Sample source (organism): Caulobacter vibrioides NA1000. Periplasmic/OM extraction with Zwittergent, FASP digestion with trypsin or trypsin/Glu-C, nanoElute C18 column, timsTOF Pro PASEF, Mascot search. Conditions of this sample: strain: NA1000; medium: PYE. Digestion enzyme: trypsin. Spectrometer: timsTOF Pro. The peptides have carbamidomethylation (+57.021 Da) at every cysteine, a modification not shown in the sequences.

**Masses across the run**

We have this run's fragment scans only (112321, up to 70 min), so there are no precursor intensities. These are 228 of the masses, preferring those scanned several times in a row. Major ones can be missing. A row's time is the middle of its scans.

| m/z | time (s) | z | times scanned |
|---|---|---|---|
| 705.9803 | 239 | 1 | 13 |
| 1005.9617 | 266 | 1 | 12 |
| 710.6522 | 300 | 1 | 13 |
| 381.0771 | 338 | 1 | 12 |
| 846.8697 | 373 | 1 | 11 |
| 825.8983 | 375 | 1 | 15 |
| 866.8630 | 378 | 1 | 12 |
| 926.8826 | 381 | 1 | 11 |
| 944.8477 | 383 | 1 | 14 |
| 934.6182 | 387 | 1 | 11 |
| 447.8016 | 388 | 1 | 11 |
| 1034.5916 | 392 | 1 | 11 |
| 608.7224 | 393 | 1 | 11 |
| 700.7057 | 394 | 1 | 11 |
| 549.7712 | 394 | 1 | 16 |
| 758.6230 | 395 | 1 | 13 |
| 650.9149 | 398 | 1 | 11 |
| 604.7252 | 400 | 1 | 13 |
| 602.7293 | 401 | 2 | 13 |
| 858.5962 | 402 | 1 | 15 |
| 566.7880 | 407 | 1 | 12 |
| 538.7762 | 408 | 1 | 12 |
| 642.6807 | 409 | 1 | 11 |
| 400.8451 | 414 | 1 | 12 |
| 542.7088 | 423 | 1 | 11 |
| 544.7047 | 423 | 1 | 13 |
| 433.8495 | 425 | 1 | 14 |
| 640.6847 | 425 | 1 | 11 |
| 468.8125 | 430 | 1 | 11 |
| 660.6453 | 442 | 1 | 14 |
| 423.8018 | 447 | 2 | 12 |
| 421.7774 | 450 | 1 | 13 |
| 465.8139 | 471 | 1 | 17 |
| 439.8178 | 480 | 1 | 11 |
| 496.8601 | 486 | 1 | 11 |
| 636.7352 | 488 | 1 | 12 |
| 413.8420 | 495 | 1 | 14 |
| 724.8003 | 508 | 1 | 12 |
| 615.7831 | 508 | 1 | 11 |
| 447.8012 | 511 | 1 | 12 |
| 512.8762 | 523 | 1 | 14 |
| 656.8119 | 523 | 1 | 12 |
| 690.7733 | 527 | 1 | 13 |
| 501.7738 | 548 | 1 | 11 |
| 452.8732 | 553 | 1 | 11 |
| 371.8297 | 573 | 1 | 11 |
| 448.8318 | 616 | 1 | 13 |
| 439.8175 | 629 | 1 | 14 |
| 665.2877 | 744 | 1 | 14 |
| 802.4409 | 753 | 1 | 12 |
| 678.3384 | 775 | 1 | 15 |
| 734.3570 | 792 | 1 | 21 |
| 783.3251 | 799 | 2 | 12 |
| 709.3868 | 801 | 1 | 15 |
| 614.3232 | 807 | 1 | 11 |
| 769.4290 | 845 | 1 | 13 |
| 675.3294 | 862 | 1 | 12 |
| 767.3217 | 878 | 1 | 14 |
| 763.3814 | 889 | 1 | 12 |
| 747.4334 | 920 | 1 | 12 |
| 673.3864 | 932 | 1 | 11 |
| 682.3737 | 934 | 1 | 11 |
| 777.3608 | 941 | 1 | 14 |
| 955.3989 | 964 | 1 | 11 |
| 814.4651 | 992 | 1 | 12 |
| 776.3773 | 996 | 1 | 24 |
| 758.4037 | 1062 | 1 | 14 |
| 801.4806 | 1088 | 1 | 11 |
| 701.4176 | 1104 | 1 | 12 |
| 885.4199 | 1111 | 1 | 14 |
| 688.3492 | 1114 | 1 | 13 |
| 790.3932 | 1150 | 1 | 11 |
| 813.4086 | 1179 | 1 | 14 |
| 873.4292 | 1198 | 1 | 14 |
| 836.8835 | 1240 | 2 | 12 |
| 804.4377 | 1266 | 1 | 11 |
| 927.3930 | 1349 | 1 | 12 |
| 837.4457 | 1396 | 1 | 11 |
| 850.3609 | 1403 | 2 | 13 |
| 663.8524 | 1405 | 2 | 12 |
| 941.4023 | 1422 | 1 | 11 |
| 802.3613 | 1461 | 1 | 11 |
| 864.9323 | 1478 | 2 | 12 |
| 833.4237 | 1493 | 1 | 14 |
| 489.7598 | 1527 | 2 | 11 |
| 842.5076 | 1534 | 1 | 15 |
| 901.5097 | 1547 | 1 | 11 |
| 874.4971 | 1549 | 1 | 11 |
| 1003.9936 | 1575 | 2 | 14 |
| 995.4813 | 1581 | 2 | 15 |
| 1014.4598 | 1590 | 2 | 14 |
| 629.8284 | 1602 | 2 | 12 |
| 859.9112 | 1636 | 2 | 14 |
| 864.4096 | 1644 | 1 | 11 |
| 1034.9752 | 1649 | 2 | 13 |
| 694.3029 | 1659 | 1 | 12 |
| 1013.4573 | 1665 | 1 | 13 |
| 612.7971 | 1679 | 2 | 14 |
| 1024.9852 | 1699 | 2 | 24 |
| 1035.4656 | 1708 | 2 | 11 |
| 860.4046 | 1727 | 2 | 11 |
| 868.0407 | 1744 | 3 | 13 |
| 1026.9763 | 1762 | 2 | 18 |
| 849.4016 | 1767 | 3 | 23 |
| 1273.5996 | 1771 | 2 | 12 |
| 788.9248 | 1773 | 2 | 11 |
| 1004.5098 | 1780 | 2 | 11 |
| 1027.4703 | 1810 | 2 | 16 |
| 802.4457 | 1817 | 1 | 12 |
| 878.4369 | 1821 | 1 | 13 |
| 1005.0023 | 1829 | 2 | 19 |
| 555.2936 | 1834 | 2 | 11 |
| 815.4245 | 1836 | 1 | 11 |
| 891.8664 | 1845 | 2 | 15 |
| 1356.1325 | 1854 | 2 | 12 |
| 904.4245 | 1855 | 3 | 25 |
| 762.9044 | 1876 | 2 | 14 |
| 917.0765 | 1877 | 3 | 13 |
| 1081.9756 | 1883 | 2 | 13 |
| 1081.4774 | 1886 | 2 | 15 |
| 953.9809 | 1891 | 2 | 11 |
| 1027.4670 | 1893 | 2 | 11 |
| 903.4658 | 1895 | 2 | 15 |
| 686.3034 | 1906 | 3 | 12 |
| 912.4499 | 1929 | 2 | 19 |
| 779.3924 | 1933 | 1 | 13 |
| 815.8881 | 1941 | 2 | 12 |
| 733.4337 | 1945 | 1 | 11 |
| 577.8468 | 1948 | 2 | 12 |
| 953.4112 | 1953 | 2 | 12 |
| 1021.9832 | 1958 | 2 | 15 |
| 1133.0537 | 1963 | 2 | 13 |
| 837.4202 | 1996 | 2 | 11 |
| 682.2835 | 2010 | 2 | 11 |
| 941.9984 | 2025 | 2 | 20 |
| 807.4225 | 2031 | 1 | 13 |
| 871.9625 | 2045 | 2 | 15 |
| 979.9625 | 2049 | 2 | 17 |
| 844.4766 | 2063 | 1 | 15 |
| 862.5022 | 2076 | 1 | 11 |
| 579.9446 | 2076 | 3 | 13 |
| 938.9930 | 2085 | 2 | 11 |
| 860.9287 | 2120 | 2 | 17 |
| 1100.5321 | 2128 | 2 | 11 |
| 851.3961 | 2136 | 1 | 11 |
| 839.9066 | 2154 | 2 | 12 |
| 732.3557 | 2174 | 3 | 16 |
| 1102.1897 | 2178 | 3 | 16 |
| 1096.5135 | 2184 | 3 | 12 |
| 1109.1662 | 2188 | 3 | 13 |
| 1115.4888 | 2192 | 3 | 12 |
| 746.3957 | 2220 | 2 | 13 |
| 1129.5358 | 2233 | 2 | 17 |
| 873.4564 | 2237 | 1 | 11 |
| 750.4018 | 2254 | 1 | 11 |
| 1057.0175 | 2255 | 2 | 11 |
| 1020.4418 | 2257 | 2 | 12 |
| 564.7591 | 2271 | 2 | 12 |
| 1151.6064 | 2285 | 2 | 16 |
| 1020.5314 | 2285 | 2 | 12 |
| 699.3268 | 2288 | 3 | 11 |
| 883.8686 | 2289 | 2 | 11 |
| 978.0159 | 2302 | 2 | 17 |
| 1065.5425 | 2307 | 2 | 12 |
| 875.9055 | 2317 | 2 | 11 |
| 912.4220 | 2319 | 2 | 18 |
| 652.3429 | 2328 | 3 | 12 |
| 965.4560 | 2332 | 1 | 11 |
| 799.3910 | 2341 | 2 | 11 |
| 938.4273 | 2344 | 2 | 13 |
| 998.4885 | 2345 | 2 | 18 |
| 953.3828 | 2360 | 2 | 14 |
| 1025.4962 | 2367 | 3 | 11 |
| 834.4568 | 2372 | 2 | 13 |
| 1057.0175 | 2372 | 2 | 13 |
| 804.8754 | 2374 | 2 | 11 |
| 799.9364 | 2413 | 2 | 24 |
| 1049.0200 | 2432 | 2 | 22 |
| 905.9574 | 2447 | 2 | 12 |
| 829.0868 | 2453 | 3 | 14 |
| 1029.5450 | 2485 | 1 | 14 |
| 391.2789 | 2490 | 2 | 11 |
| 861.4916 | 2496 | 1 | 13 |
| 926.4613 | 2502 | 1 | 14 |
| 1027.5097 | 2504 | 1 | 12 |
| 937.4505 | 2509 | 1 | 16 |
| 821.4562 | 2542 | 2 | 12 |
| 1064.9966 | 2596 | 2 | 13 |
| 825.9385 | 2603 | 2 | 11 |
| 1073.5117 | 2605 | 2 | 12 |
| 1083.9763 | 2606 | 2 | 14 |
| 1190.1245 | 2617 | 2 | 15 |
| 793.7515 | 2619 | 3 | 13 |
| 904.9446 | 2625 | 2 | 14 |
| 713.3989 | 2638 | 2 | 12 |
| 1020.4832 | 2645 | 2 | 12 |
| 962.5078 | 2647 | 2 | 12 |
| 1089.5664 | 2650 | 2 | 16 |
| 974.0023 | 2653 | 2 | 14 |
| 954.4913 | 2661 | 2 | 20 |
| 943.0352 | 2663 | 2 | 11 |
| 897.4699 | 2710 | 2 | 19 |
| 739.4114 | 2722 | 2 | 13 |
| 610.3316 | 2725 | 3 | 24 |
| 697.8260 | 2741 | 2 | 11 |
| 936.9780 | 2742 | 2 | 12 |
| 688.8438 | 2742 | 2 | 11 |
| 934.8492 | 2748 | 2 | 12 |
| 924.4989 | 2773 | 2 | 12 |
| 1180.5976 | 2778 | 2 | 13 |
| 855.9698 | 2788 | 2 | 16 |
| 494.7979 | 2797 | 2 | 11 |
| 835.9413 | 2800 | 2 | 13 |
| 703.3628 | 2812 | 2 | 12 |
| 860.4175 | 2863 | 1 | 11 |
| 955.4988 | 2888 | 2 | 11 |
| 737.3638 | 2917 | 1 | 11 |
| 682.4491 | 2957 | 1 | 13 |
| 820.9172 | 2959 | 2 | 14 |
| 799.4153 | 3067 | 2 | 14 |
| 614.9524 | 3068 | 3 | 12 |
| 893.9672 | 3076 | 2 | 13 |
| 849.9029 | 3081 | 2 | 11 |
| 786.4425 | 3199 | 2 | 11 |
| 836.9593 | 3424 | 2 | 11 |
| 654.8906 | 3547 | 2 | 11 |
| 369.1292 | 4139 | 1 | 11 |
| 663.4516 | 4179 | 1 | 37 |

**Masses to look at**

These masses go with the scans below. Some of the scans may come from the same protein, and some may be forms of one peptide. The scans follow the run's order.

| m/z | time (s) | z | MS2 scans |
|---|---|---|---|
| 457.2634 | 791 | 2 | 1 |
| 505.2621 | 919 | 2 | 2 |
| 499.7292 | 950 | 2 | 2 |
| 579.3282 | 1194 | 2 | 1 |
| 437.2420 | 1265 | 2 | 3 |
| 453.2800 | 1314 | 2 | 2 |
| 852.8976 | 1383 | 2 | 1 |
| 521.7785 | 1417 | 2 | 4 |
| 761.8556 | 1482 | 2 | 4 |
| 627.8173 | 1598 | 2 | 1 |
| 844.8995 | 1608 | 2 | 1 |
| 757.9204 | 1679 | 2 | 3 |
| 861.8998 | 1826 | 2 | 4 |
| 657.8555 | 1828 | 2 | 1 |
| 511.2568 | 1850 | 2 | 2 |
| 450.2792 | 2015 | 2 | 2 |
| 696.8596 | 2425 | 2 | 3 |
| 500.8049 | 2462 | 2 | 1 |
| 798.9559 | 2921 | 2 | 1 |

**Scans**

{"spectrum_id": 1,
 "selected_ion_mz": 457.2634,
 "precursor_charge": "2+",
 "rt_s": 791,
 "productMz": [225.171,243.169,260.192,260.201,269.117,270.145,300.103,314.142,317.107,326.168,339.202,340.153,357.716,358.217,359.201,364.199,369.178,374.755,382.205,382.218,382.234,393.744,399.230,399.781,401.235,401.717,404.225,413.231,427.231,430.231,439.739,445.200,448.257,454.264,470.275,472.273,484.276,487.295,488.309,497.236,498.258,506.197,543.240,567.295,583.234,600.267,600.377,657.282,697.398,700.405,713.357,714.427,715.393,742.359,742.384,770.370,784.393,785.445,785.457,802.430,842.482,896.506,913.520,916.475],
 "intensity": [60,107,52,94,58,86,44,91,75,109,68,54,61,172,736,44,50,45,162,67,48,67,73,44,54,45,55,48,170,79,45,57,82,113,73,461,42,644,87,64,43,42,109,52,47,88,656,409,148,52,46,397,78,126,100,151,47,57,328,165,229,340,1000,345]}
ID: AGANLKPSR [secure, 99%]
Interpreted peaks: 359.201 y3 +PSR, 487.295 y4 +K, 600.377 y5 +L, 714.427 y6 +N, 357.716 y6^2, 785.457 y7 +A, 842.482 y8 +G, 314.142 b4, 427.231 b5 +L, 470.275 y4-17, 697.398 y6-17, 413.231 y8-17^2, 399.230 a5, 448.257 parent-18^2, 913.520 parent

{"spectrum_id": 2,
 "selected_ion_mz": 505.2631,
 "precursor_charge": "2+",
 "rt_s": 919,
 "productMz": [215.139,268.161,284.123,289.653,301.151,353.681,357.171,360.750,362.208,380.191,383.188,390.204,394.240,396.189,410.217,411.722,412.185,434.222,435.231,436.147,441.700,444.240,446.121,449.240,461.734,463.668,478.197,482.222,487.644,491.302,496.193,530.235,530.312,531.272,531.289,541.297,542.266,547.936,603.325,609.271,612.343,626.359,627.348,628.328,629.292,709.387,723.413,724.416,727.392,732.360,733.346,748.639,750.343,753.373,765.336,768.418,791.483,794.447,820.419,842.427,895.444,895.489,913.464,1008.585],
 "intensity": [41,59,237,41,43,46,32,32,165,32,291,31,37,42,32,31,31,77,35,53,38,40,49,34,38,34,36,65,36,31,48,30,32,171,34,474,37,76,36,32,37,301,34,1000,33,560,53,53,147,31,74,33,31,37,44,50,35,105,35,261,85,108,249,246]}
ID: ATQPAPPKAE [uncertain, 60%] or none of these [uncertain, 40%]
Interpreted peaks: 444.240 y4, 541.297 y5 +P, 612.343 y6 +A, 709.387 y7 +P, 301.151 b3 +ATQ, 820.419 y8-17, 410.217 y8-18^2, 284.123 b3-17, 380.191 b4-18

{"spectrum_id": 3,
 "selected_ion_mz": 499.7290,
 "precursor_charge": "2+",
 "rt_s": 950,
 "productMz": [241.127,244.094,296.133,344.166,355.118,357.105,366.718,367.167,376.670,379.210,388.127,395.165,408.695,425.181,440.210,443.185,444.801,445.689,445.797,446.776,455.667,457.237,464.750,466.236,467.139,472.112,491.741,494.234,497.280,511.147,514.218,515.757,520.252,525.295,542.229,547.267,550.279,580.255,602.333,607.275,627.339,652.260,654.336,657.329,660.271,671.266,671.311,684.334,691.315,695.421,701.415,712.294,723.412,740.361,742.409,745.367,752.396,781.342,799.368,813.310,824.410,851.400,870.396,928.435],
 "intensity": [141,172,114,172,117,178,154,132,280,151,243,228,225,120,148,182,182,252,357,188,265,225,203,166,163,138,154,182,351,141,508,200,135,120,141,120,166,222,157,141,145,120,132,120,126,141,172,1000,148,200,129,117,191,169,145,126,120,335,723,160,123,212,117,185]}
ID: AGADGIAHSAE [secure, 99%]
Interpreted peaks: 443.185 y4, 514.218 y5 +A, 684.334 y7 +GI, 799.368 y8 +D, 870.396 y9 +A, 851.400 b10, 425.181 y4-18, 781.342 y8-18, 244.094 int(GAD), 296.133 int(AHS), 379.210 int(GIAH)

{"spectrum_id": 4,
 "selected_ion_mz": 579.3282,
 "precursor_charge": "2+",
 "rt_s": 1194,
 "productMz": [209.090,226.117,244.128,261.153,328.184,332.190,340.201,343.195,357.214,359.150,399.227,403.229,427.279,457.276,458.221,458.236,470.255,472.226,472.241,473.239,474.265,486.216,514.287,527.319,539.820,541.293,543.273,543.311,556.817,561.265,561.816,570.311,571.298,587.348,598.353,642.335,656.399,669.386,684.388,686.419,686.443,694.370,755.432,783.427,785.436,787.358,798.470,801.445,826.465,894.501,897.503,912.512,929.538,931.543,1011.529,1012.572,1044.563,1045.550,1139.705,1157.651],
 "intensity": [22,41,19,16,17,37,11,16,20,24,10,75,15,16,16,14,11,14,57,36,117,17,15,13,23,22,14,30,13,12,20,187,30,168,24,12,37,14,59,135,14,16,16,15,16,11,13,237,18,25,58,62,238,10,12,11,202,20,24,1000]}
ID: LDKDVIAAANK [secure, 99%]
Interpreted peaks: 261.153 y2 +NK, 332.190 y3 +A, 403.229 y4 +A, 474.265 y5 +A, 587.348 y6 +I, 686.419 y7 +V, 801.445 y8 +D, 929.538 y9 +K, 1044.563 y10 +D, 357.214 b3 +LDK, 472.241 b4 +D, 571.298 b5 +V, 684.388 b6 +I, 755.432 b7 +A, 826.465 b8 +A, 897.503 b9 +A, 1011.529 b10 +N, 244.128 y2-17, 669.386 y7-17, 783.427 y8-18, 912.512 y9-17, 543.311 a5, 656.399 a6, 798.470 a8, 1157.651 parent, 328.184 int(DVI), 343.195 int(KDV), 458.221 int(DKDV)

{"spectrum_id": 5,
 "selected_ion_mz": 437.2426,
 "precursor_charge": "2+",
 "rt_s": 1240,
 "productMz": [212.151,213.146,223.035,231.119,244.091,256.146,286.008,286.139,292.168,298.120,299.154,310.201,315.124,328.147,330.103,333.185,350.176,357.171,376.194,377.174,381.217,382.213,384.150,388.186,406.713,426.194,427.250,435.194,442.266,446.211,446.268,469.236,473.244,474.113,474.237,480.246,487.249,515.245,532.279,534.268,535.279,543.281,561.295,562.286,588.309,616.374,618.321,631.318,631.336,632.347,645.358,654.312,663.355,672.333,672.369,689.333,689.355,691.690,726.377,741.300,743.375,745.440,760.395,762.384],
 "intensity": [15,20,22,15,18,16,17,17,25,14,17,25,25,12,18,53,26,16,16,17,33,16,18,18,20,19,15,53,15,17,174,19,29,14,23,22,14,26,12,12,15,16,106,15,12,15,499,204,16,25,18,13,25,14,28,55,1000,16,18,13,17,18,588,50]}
ID: LAAGDLSAR [secure, 99%]
Interpreted peaks: 333.185 y3 +SAR, 446.268 y4 +L, 561.295 y5 +D, 618.321 y6 +G, 689.355 y7 +A, 760.395 y8 +A, 543.281 y5-18, 672.333 y7-17, 743.375 y8-17, 244.091 int(AGD), 286.139 int(GDL)

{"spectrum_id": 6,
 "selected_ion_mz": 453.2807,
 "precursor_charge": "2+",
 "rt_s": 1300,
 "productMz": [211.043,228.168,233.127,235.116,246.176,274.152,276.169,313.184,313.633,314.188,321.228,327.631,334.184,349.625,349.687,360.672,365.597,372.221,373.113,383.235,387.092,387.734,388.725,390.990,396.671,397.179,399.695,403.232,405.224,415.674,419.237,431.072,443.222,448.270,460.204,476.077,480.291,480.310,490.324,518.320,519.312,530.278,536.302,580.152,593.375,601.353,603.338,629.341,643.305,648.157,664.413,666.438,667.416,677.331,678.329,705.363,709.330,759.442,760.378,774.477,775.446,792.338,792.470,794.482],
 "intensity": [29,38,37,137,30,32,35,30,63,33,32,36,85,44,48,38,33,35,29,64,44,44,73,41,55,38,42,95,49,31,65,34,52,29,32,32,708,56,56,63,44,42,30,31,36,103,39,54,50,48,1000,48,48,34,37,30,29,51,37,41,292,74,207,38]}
ID: IQALPHVK [secure, 99%]
Interpreted peaks: 246.176 y2 +VK, 383.235 y3 +H, 480.291 y4 +P, 593.375 y5 +L, 664.413 y6 +A, 792.470 y7 +Q, 313.184 b3 +IQA, 759.442 b7, 228.168 y2-18, 775.446 y7-17, 235.116 int(PH), 334.184 int(PHV), 419.237 int(ALPH)

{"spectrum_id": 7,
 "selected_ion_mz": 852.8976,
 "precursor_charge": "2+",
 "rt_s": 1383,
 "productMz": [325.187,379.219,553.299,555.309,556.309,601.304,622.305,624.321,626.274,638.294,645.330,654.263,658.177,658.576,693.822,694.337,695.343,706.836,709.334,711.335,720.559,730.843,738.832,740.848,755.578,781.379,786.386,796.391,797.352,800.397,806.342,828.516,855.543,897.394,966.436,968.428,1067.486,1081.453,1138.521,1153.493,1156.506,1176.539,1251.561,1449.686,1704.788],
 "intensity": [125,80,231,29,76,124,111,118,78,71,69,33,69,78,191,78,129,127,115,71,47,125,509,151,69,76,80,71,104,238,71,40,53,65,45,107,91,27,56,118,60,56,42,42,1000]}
ID: LDPQVADDAAAAGM[Oxidation]TSR [secure, 99%]
Interpreted peaks: 638.294 y6, 709.334 y7 +A, 966.436 y10 +DAA, 1081.453 y11 +D, 1251.561 y13 +VA, 626.274 y13^2, 738.832 y15^2 +PQ, 553.299 b5, 1067.486 b11, 1138.521 b12 +A, 645.330 y7-64, 706.836 y15-64^2, 1704.788 parent, 325.187 int(PQV)

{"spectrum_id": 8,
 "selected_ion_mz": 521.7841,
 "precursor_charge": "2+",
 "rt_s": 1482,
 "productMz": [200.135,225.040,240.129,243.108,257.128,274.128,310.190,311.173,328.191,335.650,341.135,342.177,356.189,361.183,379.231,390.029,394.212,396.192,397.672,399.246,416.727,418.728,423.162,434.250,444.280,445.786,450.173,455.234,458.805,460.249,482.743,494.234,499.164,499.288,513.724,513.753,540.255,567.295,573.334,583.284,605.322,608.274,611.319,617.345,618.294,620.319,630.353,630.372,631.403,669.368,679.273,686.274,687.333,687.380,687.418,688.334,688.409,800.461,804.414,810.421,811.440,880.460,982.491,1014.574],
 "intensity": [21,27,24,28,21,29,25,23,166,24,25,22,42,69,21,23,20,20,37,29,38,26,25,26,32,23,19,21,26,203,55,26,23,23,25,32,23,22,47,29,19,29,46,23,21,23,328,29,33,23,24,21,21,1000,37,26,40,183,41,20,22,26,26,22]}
ID: AGNIGGIVADR [secure, 99%]
Interpreted peaks: 361.183 y3 +ADR, 460.249 y4 +V, 573.334 y5 +I, 630.353 y6 +G, 687.380 y7 +G, 800.461 y8 +I, 243.108 b3 +AGN, 356.189 b4 +I, 669.368 y7-18, 396.192 b5-17, 342.177 int(GNIG)

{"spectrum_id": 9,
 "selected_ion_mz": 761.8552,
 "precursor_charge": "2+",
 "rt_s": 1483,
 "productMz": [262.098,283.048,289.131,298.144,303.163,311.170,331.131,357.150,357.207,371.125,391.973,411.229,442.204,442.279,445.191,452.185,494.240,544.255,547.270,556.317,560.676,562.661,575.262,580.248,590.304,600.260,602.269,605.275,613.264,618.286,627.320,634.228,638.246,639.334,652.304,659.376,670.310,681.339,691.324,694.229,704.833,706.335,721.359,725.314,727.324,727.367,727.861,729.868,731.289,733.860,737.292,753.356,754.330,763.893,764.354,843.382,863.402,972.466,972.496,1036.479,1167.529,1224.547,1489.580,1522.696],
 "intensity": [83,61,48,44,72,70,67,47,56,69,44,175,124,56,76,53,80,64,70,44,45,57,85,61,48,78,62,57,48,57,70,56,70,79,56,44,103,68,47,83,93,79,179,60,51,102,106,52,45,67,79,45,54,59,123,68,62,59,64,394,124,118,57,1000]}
ID: GGALGMGGNSGGLM[Oxidation]TAR [probable, 90%]
Interpreted peaks: 494.240 y4, 721.359 y7 +GGL, 1036.479 y11, 1167.529 y12 +M, 1224.547 y13 +G, 704.833 y15^2 +AL, 544.255 b7, 590.304 y5-17, 575.262 y12-18^2, 753.356 parent-17^2

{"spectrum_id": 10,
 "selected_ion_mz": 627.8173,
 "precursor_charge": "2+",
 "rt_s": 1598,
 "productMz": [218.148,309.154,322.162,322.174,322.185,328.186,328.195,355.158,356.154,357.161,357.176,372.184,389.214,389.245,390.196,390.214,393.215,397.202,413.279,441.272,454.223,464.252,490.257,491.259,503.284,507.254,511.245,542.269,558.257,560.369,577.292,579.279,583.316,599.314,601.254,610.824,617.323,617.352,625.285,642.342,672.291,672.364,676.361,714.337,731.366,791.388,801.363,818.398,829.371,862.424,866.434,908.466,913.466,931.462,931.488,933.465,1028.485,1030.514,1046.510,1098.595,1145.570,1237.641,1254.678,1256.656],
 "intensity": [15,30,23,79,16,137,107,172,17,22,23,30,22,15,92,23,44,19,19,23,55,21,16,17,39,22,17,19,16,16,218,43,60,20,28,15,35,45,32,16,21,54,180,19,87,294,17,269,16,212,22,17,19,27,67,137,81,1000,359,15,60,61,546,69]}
ID: [Gln->pyro-Glu]-QIPAADVSTQGGK [secure, 99%]
Interpreted peaks: 389.214 y4, 490.257 y5 +T, 577.292 y6 +S, 676.361 y7 +V, 791.388 y8 +D, 862.424 y9 +A, 933.465 y10 +A, 1030.514 y11 +P, 322.174 b3 +[Gln->pyro-Glu]-QIP, 393.215 b4 +A, 464.252 b5 +A, 579.279 b6 +D, 866.434 b9 +VST, 372.184 y4-17, 507.254 y11-17^2, 355.158 int(PAAD), 357.176 int(AADV)

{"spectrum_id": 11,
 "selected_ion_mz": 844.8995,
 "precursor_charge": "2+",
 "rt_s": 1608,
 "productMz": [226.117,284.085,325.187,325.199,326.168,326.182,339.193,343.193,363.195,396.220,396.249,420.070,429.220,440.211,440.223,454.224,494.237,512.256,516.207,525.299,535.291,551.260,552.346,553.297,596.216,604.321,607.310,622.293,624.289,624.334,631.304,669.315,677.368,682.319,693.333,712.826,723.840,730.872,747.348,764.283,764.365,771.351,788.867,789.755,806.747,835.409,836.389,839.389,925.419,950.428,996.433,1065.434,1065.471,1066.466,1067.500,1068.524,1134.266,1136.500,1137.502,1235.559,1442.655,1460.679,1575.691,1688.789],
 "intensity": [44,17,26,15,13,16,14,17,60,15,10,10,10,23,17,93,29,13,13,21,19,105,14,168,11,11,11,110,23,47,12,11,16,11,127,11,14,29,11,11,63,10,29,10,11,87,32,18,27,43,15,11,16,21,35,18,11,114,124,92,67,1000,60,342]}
Compared with scan 7, the neutral mass is about 16.00 Da lighter. Shared peaks include that scan's b5 and b11. Moved by the same mass: scan 7's y6 to 622.293, y7 to 693.333, y10 to 950.428, y11 to 1065.471, y13 to 1235.559.
ID: LDPQVADDAAAAGMTSR [secure, 99%]
Interpreted peaks: 363.195 y3 +TSR, 494.237 y4 +M, 551.260 y5 +G, 622.293 y6 +A, 693.333 y7 +A, 764.365 y8 +A, 835.409 y9 +A, 950.428 y10 +D, 1065.471 y11 +D, 1136.500 y12 +A, 1235.559 y13 +V, 682.319 y14^2 +Q, 1460.679 y15 +P, 1575.691 y16 +D, 326.168 b3 +LDP, 454.224 b4 +Q, 553.297 b5 +V, 624.334 b6 +A, 925.419 b9 +DDA, 1067.500 b11 +AA, 747.348 y8-17, 1442.655 y15-18, 535.291 b5-18, 607.310 b6-17, 525.299 a5, 836.389 parent-17^2, 1688.789 parent, 226.117 int(PQ), 325.187 int(PQV), 396.220 int(PQVA), 440.211 int(DPQV), 1066.466 y11 isotope, 1137.502 y12 isotope

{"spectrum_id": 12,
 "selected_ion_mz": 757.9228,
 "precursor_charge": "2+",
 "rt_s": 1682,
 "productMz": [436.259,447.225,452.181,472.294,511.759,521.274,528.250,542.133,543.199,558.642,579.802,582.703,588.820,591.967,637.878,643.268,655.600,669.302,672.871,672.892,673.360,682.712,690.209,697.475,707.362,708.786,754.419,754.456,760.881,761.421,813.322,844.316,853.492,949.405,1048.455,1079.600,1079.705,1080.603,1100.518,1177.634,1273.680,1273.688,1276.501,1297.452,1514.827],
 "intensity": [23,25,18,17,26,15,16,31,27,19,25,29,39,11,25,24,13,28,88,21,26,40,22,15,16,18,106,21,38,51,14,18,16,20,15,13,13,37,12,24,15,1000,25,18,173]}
ID: AVAPPPEVPANPSIR [secure, 99%]
Interpreted peaks: 472.294 y4, 754.419 y7 +PAN, 853.492 y8 +V, 1079.600 y10 +PE, 588.820 y11^2 +P, 1273.688 y12 +P, 672.871 y13^2 +A, 436.259 b5, 761.421 b8 +PEV

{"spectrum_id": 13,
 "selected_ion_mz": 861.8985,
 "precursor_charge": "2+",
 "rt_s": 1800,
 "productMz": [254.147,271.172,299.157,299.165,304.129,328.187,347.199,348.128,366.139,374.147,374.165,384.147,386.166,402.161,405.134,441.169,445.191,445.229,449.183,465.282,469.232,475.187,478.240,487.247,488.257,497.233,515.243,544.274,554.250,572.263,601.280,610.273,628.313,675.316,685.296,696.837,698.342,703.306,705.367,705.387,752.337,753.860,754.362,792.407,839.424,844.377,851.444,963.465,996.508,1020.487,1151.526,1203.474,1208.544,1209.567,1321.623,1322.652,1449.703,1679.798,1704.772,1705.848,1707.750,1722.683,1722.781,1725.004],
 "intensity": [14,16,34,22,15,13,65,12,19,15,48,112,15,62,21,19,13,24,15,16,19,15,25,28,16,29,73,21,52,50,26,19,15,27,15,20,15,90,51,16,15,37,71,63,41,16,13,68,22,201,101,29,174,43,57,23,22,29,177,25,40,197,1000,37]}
ID: SEGGALGMGGNSGGLMTAR [secure, 99%]
Interpreted peaks: 347.199 y3 +TAR, 478.240 y4 +M, 705.367 y7 +GGL, 792.407 y8 +S, 963.465 y10 +GN, 1020.487 y11 +G, 1151.526 y12 +M, 1208.544 y13 +G, 1321.623 y14 +L, 696.837 y15^2 +A, 1449.703 y16 +G, 753.860 y17^2 +G, 402.161 b5, 515.243 b6 +L, 572.263 b7 +G, 703.306 b8 +M, 384.147 b5-18, 497.233 b6-18, 554.250 b7-18, 685.296 b8-18, 374.165 a5, 487.247 a6, 544.274 a7, 1722.781 parent, 304.129 int(MTA)

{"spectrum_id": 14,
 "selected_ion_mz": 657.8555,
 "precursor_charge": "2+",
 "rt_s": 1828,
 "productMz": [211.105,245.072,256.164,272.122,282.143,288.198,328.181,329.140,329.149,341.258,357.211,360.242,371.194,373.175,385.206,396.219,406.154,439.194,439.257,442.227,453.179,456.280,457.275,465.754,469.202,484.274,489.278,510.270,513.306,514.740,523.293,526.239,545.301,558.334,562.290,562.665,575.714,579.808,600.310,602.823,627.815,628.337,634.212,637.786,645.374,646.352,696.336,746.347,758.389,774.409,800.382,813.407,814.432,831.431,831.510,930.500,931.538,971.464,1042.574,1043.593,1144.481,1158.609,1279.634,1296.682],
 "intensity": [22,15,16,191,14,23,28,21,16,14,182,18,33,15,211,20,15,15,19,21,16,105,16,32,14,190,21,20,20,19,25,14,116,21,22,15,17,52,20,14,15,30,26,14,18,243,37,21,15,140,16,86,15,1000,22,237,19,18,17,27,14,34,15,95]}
ID: GVDLVGQTGEALR [secure, 99%]
Interpreted peaks: 288.198 y2 +LR, 545.301 y5 +GEA, 646.352 y6 +T, 774.409 y7 +Q, 831.431 y8 +G, 930.500 y9 +V, 465.754 y9^2, 1043.593 y10 +L, 1158.609 y11 +D, 579.808 y11^2, 272.122 b3 +GVD, 385.206 b4 +L, 484.274 b5 +V, 628.337 y6-18, 813.407 y8-18, 523.293 b6-18, 357.211 a4, 456.280 a5, 371.194 int(GEAL)

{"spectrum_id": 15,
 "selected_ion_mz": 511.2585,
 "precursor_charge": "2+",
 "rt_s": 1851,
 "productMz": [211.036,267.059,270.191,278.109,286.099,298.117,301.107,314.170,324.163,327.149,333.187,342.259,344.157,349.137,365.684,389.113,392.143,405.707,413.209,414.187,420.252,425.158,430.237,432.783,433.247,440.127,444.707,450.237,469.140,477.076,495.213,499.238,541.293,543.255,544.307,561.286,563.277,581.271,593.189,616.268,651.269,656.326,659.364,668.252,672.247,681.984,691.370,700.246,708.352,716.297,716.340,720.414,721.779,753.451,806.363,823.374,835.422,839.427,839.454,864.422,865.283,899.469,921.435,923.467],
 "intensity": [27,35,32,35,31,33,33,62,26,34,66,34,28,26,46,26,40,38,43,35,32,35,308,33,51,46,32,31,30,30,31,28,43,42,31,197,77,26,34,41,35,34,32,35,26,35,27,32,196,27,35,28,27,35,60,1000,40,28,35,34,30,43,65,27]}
ID: VVDFMPTGR [secure, 99%]
Interpreted peaks: 333.187 y3 +TGR, 430.237 y4 +P, 561.286 y5 +M, 708.352 y6 +F, 823.374 y7 +D, 314.170 b3 +VVD, 413.209 y4-17, 806.363 y7-17

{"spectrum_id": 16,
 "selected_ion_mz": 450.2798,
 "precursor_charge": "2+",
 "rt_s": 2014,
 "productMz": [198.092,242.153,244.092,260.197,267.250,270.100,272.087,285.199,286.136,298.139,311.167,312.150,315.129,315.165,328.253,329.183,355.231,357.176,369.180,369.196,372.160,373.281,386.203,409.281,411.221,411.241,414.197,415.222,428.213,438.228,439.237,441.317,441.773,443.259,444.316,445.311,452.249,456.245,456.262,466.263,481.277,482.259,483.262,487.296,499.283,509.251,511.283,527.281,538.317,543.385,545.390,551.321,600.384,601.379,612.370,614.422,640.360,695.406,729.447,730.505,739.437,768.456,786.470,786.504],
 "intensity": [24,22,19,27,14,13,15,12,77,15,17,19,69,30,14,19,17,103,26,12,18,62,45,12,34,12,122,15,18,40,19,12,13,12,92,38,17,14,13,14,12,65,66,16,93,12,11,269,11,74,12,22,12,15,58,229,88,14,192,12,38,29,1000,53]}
ID: IGDAVALLK [secure, 99%]
Interpreted peaks: 260.197 y2 +LK, 373.281 y3 +L, 444.316 y4 +A, 543.385 y5 +V, 614.422 y6 +A, 729.447 y7 +D, 786.470 y8 +G, 286.136 b3 +IGD, 357.176 b4 +A, 456.245 b5 +V, 527.281 b6 +A, 640.360 b7 +L, 768.456 y8-18, 329.183 a4, 499.283 a6, 612.370 a7, 244.092 int(GDA), 355.231 int(AVAL)

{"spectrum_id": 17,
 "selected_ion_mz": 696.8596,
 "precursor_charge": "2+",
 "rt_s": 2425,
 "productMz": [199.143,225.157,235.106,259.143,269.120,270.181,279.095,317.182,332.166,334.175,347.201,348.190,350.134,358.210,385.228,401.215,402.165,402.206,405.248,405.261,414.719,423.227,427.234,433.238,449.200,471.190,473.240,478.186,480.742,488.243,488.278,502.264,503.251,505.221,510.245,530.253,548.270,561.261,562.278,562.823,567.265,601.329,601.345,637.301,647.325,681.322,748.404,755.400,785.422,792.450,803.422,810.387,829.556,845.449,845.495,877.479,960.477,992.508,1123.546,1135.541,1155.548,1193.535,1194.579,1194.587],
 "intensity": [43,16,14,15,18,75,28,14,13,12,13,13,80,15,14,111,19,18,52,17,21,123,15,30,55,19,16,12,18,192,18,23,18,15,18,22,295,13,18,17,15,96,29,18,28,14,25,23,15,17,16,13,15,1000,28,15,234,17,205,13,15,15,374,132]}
ID: VVAYDPFLSPER [secure, 99%]
Interpreted peaks: 401.215 y3 +PER, 488.243 y4 +S, 601.329 y5 +L, 748.404 y6 +F, 845.449 y7 +P, 423.227 y7^2, 960.477 y8 +D, 480.742 y8^2, 1123.546 y9 +Y, 562.278 y9^2, 1194.579 y10 +A, 647.325 y11^2 +V, 199.143 b2 +VV, 270.181 b3 +A, 548.270 b5 +YD, 992.508 b9, 414.719 y7-17^2, 530.253 b5-18, 235.106 int(AY), 279.095 int(YD), 334.175 int(VAY), 348.190 int(FLS), 350.134 int(AYD), 358.210 int(PFL), 449.200 int(VAYD), 473.240 int(DPFL)

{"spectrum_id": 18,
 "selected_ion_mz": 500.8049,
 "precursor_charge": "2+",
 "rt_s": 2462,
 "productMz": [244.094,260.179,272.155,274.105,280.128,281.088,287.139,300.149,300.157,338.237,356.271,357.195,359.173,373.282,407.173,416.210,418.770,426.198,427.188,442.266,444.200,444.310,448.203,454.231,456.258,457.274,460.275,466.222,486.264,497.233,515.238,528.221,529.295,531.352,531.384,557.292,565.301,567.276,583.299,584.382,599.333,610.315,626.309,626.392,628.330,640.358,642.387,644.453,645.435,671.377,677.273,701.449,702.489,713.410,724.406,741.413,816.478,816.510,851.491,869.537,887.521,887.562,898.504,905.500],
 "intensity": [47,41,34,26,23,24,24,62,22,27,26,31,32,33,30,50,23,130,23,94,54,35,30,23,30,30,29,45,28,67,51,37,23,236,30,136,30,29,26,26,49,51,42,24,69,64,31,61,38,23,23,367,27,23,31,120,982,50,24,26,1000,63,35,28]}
ID: LADGLSALIK [secure, 99%]
Interpreted peaks: 373.282 y3 +LIK, 444.310 y4 +A, 531.352 y5 +S, 701.449 y7 +GL, 816.478 y8 +D, 887.521 y9 +A, 300.157 b3 +LAD, 557.292 b6 +GLS, 628.330 b7 +A, 741.413 b8 +L, 610.315 b7-18, 529.295 a6, 244.094 int(ADG)

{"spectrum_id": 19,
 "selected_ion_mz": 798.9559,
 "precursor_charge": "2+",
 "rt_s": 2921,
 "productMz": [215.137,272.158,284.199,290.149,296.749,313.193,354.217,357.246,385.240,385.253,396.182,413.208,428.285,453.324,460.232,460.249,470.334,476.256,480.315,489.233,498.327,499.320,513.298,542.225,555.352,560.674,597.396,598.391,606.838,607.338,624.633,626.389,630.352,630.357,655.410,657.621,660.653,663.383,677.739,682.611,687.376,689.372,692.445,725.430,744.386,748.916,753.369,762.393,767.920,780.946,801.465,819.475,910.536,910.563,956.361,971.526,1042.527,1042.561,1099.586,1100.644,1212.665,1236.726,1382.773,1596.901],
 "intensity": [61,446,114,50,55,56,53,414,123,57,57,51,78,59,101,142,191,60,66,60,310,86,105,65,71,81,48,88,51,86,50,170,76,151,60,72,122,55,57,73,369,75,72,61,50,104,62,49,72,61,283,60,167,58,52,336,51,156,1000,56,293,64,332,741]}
Against scan 8, the neutral mass is about 554.34 Da heavier. Recurring here: scan 8's y4, y6 and y7. Moved by the same mass: that scan's b4 to 910.536 (b10 here).
ID: TLGLIGAGNIGGIVADR [secure, 99%]
Interpreted peaks: 290.149 y2 +DR, 460.249 y4 +VA, 630.357 y6 +GI, 687.376 y7 +G, 971.526 y10 +GNI, 1042.561 y11 +A, 1099.586 y12 +G, 1212.665 y13 +I, 606.838 y13^2, 663.383 y14^2 +L, 1382.773 y15 +G, 215.137 b2 +TL, 272.158 b3 +G, 385.240 b4 +L, 498.327 b5 +I, 555.352 b6 +G, 626.389 b7 +A, 910.536 b10 +GNI, 1236.726 b14, 480.315 b5-18, 357.246 a4, 470.334 a5, 598.391 a7, 1596.901 parent, 284.199 int(LGL)

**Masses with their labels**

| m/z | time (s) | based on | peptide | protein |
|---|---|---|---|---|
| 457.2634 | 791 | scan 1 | AGANLKPSR | PaaI-family thioesterase (A0A0H3CE86) |
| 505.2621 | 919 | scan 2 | ATQPAPPKAE (uncertain) | Uncharacterized protein (A0A0H3C8B7), if the peptide is right |
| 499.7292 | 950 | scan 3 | AGADGIAHSAE | Methyl-accepting chemotaxis protein (A0A0H3CAJ9) |
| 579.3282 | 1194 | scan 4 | LDKDVIAAANK | D-3-phosphoglycerate dehydrogenase (A0A0H3CCT7) |
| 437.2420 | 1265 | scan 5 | LAAGDLSAR | Methyl-accepting chemotaxis protein (A0A0H3CAJ9) |
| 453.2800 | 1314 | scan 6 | IQALPHVK | D-3-phosphoglycerate dehydrogenase (A0A0H3CCT7) |
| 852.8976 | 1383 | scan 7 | LDPQVADDAAAAGM[Oxidation]TSR | Uncharacterized protein (A0A0H3C8B7) |
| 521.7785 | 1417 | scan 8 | AGNIGGIVADR | D-3-phosphoglycerate dehydrogenase (A0A0H3CCT7) |
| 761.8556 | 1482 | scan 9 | GGALGMGGNSGGLM[Oxidation]TAR | Protein-export membrane protein SecG (A0A0H3C945) |
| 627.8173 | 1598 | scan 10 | [Gln->pyro-Glu]-QIPAADVSTQGGK | D-3-phosphoglycerate dehydrogenase (A0A0H3CCT7) |
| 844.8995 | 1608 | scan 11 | LDPQVADDAAAAGMTSR | Uncharacterized protein (A0A0H3C8B7) |
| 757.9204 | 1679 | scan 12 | AVAPPPEVPANPSIR | Uncharacterized protein (A0A0H3C8B7) |
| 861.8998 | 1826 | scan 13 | SEGGALGMGGNSGGLMTAR | Protein-export membrane protein SecG (A0A0H3C945) |
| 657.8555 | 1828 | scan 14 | GVDLVGQTGEALR | Methyl-accepting chemotaxis protein (A0A0H3CAJ9) |
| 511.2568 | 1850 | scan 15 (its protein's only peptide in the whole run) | VVDFMPTGR | dnaQ (rests on one peptide) |
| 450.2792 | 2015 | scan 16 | IGDAVALLK | PaaI-family thioesterase (A0A0H3CE86) |
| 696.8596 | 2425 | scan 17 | VVAYDPFLSPER | D-3-phosphoglycerate dehydrogenase (A0A0H3CCT7) |
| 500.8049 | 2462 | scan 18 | LADGLSALIK | Methyl-accepting chemotaxis protein (A0A0H3CAJ9) |
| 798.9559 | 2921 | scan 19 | TLGLIGAGNIGGIVADR | D-3-phosphoglycerate dehydrogenase (A0A0H3CCT7) |

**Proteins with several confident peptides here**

- Scans 1 and 16: 2 peptides of PaaI-family thioesterase (CCNA_03760, A0A0H3CE86). These scans cover residues 31-39 and 147-155 of its 166 residues.
- Scans 3, 5, 14 and 18: 4 peptides of Methyl-accepting chemotaxis protein (CCNA_02402, A0A0H3CAJ9). These scans cover residues 139-148, 197-205, 244-254 and 396-408 of its 514 residues.
- Scans 4, 6, 8, 10, 17 and 19: 6 peptides of D-3-phosphoglycerate dehydrogenase (CCNA_03322, A0A0H3CCT7). These scans cover residues 56-66, 117-129, 144-160, 168-179 and 512-519 of its 526 residues.
- Scans 7, 11 and 12: 2 peptides of Uncharacterized protein (CCNA_01581, A0A0H3C8B7). These scans cover residues 70-84 and 92-108 of its 110 residues. Scan 2 may belong here too.
- Scans 9 and 13: 2 peptides of Protein-export membrane protein SecG (CCNA_01790, A0A0H3C945). These scans cover residues 26-44 of its 155 residues.